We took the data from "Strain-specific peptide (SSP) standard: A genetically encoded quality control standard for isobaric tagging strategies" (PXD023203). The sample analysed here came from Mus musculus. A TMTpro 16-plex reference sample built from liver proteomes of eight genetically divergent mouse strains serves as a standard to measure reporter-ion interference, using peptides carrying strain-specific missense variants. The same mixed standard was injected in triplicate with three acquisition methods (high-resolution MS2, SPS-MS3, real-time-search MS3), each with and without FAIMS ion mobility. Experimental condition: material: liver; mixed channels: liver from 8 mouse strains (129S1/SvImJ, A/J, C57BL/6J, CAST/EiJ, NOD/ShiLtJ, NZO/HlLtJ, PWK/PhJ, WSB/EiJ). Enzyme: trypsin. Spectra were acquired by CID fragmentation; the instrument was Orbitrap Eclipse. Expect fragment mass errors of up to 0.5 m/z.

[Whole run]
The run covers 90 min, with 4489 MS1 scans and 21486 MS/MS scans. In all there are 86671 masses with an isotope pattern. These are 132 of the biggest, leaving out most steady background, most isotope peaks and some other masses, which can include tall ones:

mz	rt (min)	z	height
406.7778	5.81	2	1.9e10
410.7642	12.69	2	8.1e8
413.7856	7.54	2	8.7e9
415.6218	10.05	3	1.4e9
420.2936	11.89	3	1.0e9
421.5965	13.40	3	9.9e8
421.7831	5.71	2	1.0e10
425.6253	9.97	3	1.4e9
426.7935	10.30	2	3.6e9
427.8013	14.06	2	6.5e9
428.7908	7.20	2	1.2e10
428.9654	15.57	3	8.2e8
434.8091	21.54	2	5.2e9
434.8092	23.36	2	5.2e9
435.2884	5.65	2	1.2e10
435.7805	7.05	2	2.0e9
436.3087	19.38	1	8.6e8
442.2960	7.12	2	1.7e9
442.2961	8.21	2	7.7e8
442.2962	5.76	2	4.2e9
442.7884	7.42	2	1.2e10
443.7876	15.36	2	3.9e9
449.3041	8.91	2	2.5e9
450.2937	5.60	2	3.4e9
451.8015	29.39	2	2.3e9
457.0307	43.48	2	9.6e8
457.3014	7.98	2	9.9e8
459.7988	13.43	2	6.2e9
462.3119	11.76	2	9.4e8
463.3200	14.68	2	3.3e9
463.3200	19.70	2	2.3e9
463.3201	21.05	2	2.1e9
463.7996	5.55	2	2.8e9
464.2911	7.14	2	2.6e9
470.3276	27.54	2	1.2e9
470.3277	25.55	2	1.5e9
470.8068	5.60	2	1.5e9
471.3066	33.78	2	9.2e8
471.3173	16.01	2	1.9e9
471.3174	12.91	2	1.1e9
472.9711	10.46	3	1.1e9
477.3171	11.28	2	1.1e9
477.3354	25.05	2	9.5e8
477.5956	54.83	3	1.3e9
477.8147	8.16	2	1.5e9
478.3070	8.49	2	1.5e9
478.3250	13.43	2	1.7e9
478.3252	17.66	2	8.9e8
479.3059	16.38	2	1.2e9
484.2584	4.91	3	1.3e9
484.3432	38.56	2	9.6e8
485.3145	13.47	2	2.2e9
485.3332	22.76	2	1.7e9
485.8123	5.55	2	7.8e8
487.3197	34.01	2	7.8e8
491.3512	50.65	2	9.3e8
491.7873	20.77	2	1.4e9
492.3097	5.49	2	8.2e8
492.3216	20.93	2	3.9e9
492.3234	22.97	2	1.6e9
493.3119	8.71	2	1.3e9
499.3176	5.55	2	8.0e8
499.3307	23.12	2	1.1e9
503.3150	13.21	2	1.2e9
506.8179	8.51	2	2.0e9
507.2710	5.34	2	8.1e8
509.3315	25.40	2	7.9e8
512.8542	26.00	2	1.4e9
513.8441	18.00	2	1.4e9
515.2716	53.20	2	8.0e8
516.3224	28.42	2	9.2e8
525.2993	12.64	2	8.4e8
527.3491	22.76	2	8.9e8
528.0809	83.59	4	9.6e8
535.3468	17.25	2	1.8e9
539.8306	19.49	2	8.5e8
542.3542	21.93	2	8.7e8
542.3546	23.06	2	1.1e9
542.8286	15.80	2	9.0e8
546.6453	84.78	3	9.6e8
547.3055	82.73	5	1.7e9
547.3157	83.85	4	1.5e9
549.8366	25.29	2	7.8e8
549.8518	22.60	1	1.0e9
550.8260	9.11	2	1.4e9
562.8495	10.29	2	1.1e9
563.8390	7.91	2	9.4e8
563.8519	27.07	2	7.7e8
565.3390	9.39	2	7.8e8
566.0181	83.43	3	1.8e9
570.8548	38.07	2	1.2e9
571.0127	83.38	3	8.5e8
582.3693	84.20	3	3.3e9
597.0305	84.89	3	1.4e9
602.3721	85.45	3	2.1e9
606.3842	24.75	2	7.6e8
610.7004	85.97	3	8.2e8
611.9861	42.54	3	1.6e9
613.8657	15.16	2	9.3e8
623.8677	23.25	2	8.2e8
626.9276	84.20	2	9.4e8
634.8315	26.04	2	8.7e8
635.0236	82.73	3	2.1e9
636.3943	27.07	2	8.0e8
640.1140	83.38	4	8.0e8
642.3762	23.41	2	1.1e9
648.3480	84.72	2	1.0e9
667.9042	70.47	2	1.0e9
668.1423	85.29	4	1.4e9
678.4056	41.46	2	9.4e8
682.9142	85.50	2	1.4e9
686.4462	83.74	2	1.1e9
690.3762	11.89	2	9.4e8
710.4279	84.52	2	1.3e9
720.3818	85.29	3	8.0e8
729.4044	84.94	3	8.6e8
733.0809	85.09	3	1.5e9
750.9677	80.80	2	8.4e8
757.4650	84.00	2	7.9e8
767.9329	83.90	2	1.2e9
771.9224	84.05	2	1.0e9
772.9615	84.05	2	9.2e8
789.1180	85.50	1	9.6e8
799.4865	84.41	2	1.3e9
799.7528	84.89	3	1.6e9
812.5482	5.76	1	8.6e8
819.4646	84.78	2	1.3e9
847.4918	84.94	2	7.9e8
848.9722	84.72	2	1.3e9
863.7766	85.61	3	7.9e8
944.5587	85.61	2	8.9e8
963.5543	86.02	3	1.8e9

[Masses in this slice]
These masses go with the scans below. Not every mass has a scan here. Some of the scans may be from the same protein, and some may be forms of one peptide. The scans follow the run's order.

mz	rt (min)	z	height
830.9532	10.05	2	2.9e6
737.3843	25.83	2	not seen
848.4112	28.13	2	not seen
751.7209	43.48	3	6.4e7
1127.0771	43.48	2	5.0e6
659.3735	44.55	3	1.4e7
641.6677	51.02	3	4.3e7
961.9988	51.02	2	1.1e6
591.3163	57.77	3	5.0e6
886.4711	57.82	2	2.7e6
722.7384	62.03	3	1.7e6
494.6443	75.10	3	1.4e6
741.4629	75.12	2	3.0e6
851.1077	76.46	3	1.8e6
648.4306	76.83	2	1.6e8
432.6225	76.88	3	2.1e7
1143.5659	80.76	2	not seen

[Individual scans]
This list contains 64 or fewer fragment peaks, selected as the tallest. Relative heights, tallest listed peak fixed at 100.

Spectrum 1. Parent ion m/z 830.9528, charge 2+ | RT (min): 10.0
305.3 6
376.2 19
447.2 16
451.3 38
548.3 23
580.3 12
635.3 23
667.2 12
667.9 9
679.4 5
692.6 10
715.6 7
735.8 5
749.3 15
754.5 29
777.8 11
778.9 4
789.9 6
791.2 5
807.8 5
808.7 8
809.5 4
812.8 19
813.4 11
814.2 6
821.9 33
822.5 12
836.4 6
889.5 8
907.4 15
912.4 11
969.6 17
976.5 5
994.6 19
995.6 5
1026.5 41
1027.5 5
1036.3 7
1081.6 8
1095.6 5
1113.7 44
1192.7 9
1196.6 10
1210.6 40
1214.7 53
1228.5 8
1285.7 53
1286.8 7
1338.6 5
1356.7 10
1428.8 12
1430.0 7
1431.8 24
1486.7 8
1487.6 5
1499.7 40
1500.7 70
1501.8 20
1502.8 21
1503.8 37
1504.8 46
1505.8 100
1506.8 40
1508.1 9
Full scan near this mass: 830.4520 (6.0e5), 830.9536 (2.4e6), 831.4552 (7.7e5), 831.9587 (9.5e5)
Top hit: (tmtpro)-AATSGGSASSEK(tmtpro) 99%
Protein: Electron transfer flavoprotein subunit alpha, mitochondrial (Etfa, Q99LC5)
Assignments: 376.2 -> b1, 447.2 -> b2, 451.3 -> y1, 548.3 -> b3, 580.3 -> y2, 635.3 -> b4, 667.2 -> y3, 692.6 -> b5, 749.3 -> b6, 754.5 -> y4, 821.9 -> prec-H2O(2+), 836.4 -> b7, 889.5 -> b8-H2O, 907.4 -> b8, 912.4 -> y6, 969.6 -> y7, 976.5 -> b9-H2O, 994.6 -> b9, 995.6 -> b9+i, 1026.5 -> y8, 1027.5 -> y8+i, 1081.6 -> b10, 1095.6 -> y9-H2O, 1113.7 -> y9, 1192.7 -> b11-H2O, 1196.6 -> y10-H2O, 1210.6 -> b11, 1214.7 -> y10, 1285.7 -> y11, 1286.8 -> y11+i

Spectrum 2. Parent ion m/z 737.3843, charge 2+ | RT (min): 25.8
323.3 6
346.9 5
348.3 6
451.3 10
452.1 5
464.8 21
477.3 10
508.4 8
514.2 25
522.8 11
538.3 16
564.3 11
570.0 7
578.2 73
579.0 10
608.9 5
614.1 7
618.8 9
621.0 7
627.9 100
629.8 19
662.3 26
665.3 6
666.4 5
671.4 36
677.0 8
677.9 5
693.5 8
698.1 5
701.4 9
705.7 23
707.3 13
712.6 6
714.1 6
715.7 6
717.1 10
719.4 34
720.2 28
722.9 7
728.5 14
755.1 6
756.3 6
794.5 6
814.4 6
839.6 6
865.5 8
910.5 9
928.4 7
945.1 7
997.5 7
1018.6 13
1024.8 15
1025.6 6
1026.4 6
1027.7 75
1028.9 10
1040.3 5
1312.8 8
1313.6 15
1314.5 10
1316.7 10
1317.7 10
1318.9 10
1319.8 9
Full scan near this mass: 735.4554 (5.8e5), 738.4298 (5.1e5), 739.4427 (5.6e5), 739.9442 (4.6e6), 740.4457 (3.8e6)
Top hit: (tmtpro)-GDSHLNVQVSN 99%
Protein: Protein LYRIC (Mtdh, Q80WJ7)
Assignments: 464.8 -> b6(2+), 477.3 -> b2, 564.3 -> b3, 578.2 -> b8(2+), 627.9 -> b9(2+), 671.4 -> b10(2+), 701.4 -> b4, 728.5 -> prec-H2O(2+), 756.3 -> y7-NH3, 814.4 -> b5, 910.5 -> y8, 928.4 -> b6, 997.5 -> y9, 1027.7 -> b7

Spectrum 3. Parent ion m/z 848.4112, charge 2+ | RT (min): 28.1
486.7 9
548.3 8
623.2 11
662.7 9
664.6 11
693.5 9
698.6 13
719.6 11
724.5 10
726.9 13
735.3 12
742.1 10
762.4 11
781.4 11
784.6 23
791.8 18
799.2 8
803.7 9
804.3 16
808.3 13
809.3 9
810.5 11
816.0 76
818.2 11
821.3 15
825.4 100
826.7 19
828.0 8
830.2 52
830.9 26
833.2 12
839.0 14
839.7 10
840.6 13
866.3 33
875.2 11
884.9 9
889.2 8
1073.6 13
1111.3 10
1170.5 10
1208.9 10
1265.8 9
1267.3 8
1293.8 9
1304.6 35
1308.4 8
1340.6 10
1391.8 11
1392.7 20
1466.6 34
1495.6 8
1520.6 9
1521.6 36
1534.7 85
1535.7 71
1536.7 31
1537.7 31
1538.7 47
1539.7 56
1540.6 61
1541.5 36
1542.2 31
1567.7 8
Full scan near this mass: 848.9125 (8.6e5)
Top hit: (tmtpro)-SGS(fo)SSAYTGYVER 15%; (tmtpro)-SGSS(fo)SAYTGYVER 15%; (tmtpro)-SGSSS(fo)AYTGYVER 10%; something unlisted 60%
Protein: Microsomal triglyceride transfer protein large subunit (Mttp, O08601), if the peptide is right
Assignments, assuming the first: 548.3 -> y4-H2O, 623.2 -> y5 or a4, 724.5 -> y6, 839.7 -> prec-H2O(2+), 1073.6 -> b8, 1304.6 -> y12, 1392.7 -> b11, 1521.6 -> b12

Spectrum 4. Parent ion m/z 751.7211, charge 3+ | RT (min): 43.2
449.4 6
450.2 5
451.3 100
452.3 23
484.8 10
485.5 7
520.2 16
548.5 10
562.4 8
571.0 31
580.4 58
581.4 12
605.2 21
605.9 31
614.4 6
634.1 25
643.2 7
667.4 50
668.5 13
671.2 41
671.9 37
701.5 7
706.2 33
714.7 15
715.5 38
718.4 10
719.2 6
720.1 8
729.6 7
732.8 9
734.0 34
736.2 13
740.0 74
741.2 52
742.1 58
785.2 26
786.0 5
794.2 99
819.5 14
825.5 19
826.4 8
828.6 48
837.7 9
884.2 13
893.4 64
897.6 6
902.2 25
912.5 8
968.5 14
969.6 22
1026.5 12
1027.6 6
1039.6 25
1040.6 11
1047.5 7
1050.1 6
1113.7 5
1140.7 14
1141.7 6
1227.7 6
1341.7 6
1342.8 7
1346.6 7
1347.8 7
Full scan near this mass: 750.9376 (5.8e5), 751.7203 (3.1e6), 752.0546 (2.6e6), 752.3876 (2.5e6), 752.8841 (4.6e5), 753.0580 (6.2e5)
Relative to scan 1, the neutral mass is about 592.25 Da heavier. Recurring here: that scan's y1, y2, y3, y6, y7 and y8. Moved by the same mass: scan 1's b1 to 968.5 (b7 here), b2 to 1039.6 (b8 here), b3 to 1140.7 (b9 here), b4 to 1227.7 (b10 here), b6 to 1341.7 (b12 here).
Top hit: (tmtpro)-GTSFEAAATSGGSASSEK(tmtpro) 99%
Protein: Electron transfer flavoprotein subunit alpha, mitochondrial (Etfa, Q99LC5)
Assignments: 451.3 -> y1, 452.3 -> y1+i, 484.8 -> b7(2+), 520.2 -> b8(2+), 548.5 -> y9-H2O(2+), 571.0 -> b9(2+), 580.4 -> y2, 581.4 -> y2+i, 614.4 -> b10(2+), 634.1 -> b11-H2O(2+), 667.4 -> y3, 668.5 -> y3+i, 671.2 -> b12(2+), 714.7 -> y13(2+) or b13(2+), 785.2 -> b15-H2O(2+), 794.2 -> b15(2+), 825.5 -> y5, 828.6 -> b16-H2O(2+), 837.7 -> b16(2+), 897.6 -> b6, 902.2 -> b17(2+), 912.5 -> y6, 968.5 -> b7, 969.6 -> y7, 1026.5 -> y8, 1027.6 -> y8+i, 1039.6 -> b8, 1040.6 -> b8+i, 1140.7 -> b9, 1141.7 -> b9+i, 1227.7 -> b10, 1341.7 -> b12

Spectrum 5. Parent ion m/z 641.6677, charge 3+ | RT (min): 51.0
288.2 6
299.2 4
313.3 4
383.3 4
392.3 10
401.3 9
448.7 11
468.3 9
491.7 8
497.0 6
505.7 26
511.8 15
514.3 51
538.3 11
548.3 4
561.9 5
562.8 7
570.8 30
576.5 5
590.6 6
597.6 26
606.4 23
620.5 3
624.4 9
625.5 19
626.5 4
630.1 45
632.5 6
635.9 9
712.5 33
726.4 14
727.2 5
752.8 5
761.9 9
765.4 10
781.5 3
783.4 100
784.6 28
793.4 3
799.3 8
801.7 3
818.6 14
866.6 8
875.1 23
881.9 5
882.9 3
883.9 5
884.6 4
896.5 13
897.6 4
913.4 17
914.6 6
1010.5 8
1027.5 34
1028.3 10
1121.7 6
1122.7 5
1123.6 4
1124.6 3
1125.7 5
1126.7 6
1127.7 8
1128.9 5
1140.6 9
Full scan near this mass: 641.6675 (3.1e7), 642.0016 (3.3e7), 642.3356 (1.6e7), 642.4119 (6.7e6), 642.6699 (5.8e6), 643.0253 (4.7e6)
Top hit: (tmtpro)-YEDSNNLGTSHLLR 99%
Protein: Cytochrome b-c1 complex subunit 2, mitochondrial (Uqcrc2, Q9DB77)
Assignments: 288.2 -> y2, 313.3 -> y5(2+), 392.3 -> y7(2+), 401.3 -> y3, 448.7 -> y8(2+), 468.3 -> b1, 505.7 -> y9(2+), 514.3 -> b6(2+), 538.3 -> y4, 562.8 -> y10(2+), 570.8 -> b7(2+), 606.4 -> y11(2+), 625.5 -> y5, 626.5 -> y5+i, 635.9 -> prec-H2O(3+), 712.5 -> b3, 726.4 -> y6, 727.2 -> y6+i, 761.9 -> b11(2+), 765.4 -> y7-H2O, 781.5 -> b4-H2O, 783.4 -> y7, 799.3 -> b4, 818.6 -> b12(2+), 875.1 -> b13(2+), 896.5 -> y8, 897.6 -> y8+i, 913.4 -> b5, 914.6 -> b5+i, 1010.5 -> y9 or b6-NH3, 1027.5 -> b6, 1028.3 -> b6+i, 1140.6 -> b7

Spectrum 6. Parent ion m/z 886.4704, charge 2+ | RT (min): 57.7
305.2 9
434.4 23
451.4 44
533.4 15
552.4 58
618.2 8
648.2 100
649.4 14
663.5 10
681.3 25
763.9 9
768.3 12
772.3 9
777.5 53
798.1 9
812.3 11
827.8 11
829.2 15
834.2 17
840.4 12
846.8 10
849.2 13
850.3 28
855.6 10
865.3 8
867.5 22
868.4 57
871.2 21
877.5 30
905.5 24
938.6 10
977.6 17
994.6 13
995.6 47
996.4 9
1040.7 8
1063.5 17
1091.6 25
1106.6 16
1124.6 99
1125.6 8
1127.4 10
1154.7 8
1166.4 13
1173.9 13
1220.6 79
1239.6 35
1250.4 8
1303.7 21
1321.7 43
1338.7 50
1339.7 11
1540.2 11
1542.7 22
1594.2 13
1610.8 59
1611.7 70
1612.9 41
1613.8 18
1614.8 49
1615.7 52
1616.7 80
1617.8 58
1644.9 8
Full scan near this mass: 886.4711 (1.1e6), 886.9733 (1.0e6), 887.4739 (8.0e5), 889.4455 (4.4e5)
Top hit: (tmtpro)-EVDEGAWETK(tmtpro) 99%
Protein: Protein LYRIC (Mtdh, Q80WJ7)
Assignments: 434.4 -> b1 or y1-NH3, 451.4 -> y1, 533.4 -> b2, 552.4 -> y2, 648.2 -> b3, 649.4 -> b3+i, 663.5 -> y3-H2O, 681.3 -> y3, 777.5 -> b4, 867.5 -> y4, 905.5 -> b6, 938.6 -> y5, 977.6 -> y6-H2O, 995.6 -> y6, 996.4 -> y6+i, 1091.6 -> b7, 1106.6 -> y7-H2O, 1124.6 -> y7, 1125.6 -> y7+i, 1220.6 -> b8, 1239.6 -> y8, 1303.7 -> b9-H2O, 1321.7 -> b9, 1338.7 -> y9, 1339.7 -> y9+i

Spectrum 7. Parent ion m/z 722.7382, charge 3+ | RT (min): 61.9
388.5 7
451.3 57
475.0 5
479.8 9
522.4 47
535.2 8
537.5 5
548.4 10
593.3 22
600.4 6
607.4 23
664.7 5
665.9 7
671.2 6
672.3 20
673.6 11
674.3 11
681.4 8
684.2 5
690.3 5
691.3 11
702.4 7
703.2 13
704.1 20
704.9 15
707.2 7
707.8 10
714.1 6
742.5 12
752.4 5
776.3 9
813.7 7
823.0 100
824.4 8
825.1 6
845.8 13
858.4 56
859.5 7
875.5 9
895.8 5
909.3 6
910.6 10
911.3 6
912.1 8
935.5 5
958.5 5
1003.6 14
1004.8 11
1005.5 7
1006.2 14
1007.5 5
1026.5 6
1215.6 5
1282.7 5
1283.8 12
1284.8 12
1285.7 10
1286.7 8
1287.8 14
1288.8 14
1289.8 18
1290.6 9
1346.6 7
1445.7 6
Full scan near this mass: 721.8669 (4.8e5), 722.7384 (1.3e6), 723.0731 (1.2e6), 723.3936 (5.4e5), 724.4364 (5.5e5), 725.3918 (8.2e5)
Top hit: (tmtpro)-AVAQGNLS(fo)SADVQAAK(tmtpro) 65%; (tmtpro)-AVAQGNLSS(fo)ADVQAAK(tmtpro) 25%
Protein: Cytochrome b-c1 complex subunit 2, mitochondrial (Uqcrc2, Q9DB77)
Assignments, assuming the first: 451.3 -> y1, 479.8 -> b7(2+), 522.4 -> y2, 537.5 -> b8(2+), 593.3 -> y3, 607.4 -> b10-H2O(2+), 674.3 -> b4, 823.0 -> b14(2+), 858.4 -> b15(2+), 935.5 -> y6, 958.5 -> b7, 1346.6 -> b11, 1445.7 -> b12

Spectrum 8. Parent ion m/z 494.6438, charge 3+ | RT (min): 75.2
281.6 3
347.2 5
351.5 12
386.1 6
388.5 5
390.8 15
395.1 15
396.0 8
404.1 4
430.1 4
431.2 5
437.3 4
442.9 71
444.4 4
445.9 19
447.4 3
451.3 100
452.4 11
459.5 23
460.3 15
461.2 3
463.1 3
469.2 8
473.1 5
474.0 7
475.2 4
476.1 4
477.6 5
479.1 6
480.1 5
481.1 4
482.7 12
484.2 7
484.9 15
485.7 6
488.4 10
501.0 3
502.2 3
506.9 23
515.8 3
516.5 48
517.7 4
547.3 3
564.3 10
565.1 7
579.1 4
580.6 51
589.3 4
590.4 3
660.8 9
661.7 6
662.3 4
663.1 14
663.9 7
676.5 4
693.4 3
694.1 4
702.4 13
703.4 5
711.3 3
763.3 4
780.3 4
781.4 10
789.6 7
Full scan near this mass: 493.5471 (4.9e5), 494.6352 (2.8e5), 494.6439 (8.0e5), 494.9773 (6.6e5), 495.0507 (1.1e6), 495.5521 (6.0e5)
Top hit: (tmtpro)-QVGISLEK(tmtpro) 99%
Protein: Glucokinase regulatory protein (Gckr, Q91X44)
Assignments: 351.5 -> b4(2+), 390.8 -> y4(2+), 395.1 -> b5(2+), 442.9 -> b6-H2O(2+), 451.3 -> y1, 452.4 -> y1+i, 516.5 -> b7(2+), 580.6 -> y2, 589.3 -> b3, 693.4 -> y3, 702.4 -> b4, 703.4 -> b4+i, 789.6 -> b5

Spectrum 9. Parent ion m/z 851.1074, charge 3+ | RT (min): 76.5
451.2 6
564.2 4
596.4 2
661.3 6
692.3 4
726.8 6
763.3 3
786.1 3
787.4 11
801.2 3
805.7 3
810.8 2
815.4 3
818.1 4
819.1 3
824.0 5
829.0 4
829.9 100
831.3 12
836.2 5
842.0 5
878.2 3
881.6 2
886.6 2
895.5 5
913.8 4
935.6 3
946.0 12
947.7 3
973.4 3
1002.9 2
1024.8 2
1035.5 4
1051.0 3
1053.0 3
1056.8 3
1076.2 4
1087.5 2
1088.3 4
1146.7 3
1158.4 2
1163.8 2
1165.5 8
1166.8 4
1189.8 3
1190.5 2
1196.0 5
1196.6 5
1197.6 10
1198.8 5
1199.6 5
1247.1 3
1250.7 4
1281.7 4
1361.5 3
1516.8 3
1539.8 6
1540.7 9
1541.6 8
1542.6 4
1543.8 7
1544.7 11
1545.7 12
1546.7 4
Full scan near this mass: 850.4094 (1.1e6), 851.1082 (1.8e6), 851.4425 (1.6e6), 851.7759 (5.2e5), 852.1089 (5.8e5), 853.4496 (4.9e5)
Top hit: unidentified

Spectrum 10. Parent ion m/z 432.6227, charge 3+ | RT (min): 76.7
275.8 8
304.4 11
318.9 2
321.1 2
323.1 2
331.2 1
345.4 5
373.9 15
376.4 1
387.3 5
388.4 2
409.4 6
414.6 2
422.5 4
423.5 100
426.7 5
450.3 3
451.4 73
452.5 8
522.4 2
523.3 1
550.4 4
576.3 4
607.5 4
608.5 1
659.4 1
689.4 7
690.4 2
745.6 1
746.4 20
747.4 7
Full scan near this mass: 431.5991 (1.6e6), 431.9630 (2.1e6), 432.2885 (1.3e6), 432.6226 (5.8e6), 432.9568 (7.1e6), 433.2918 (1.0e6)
Top hit: (tmtpro)-ITGLGVK(tmtpro) 95%
Protein: Regucalcin (Rgn, Q64374)
Assignments: 275.8 -> y2(2+), 304.4 -> y3(2+), 345.4 -> b4(2+), 373.9 -> b5(2+), 423.5 -> b6(2+), 426.7 -> prec-H2O(3+), 451.4 -> y1, 452.5 -> y1+i, 550.4 -> y2, 576.3 -> b3, 607.5 -> y3, 608.5 -> y3+i, 689.4 -> b4, 690.4 -> b4+i, 746.4 -> b5, 747.4 -> b5+i

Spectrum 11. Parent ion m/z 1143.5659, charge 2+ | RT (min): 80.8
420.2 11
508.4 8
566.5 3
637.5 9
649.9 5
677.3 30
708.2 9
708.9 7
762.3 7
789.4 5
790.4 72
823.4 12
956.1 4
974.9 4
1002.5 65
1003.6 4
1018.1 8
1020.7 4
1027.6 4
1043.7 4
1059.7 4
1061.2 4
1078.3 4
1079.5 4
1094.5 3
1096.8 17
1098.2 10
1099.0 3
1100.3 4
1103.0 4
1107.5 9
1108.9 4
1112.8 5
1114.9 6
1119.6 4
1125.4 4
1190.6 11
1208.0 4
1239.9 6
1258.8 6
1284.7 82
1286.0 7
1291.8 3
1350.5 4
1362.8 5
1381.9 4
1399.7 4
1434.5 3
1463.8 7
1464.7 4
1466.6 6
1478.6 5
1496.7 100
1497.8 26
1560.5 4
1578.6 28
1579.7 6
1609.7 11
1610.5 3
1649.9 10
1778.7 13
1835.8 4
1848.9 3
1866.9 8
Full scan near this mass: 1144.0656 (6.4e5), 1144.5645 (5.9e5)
Top hit: (tmtpro)-DEQIPDGMC(cam)IDAEGK(tmtpro) 99%
Protein: Regucalcin (Rgn, Q64374)
Assignments: 420.2 -> b1, 508.4 -> y2, 637.5 -> y3, 677.3 -> b3, 708.2 -> y4, 762.3 -> a4, 790.4 -> b4, 823.4 -> y5, 1002.5 -> b6, 1003.6 -> b6+i, 1059.7 -> b7, 1079.5 -> y7-NH3, 1096.8 -> y7, 1190.6 -> b8, 1284.7 -> y9, 1350.5 -> b9, 1399.7 -> y10, 1463.8 -> b10, 1464.7 -> b10+i, 1478.6 -> y11-H2O, 1496.7 -> y11, 1497.8 -> y11+i, 1578.6 -> b11, 1579.7 -> b11+i, 1609.7 -> y12, 1649.9 -> b12, 1778.7 -> b13, 1835.8 -> b14, 1848.9 -> y14-H2O, 1866.9 -> y14

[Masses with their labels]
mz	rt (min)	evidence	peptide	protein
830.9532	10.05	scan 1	(tmtpro)-AATSGGSASSEK(tmtpro)	Etfa
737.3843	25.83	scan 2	(tmtpro)-GDSHLNVQVSN	Mtdh
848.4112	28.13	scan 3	(tmtpro)-SGS(fo)SSAYTGYVER (only a guess)	Mttp, if the peptide is right
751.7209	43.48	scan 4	(tmtpro)-GTSFEAAATSGGSASSEK(tmtpro)	Etfa
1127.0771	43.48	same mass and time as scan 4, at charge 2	(tmtpro)-GTSFEAAATSGGSASSEK(tmtpro)	Etfa
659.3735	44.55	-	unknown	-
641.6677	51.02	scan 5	(tmtpro)-YEDSNNLGTSHLLR	Uqcrc2
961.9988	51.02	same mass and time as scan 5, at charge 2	(tmtpro)-YEDSNNLGTSHLLR	Uqcrc2
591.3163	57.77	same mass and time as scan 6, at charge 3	(tmtpro)-EVDEGAWETK(tmtpro)	Mtdh
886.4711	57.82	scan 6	(tmtpro)-EVDEGAWETK(tmtpro)	Mtdh
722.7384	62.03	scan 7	(tmtpro)-AVAQGNLS(fo)SADVQAAK(tmtpro) (site uncertain)	Uqcrc2
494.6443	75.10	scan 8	(tmtpro)-QVGISLEK(tmtpro)	Gckr
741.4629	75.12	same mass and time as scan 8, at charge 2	(tmtpro)-QVGISLEK(tmtpro)	Gckr
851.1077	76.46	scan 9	unknown	-
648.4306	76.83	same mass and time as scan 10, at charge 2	(tmtpro)-ITGLGVK(tmtpro)	Rgn
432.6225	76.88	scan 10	(tmtpro)-ITGLGVK(tmtpro)	Rgn
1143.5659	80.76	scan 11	(tmtpro)-DEQIPDGMC(cam)IDAEGK(tmtpro)	Rgn

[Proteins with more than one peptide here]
- Scans 1 and 4: 2 peptides of Electron transfer flavoprotein subunit alpha, mitochondrial (Etfa, Q99LC5). These scans cover residues 170-187 of its 333 residues.
- Scans 2 and 6: 2 peptides of Protein LYRIC (Mtdh, Q80WJ7). These scans cover residues 185-194 and 248-258 of its 579 residues.
- Scans 5 and 7: 2 peptides of Cytochrome b-c1 complex subunit 2, mitochondrial (Uqcrc2, Q9DB77). These scans cover residues 71-84 and 360-375 of its 453 residues.
- Scans 10 and 11: 2 peptides of Regucalcin (Rgn, Q64374). These scans cover residues 199-213 and 284-290 of its 299 residues.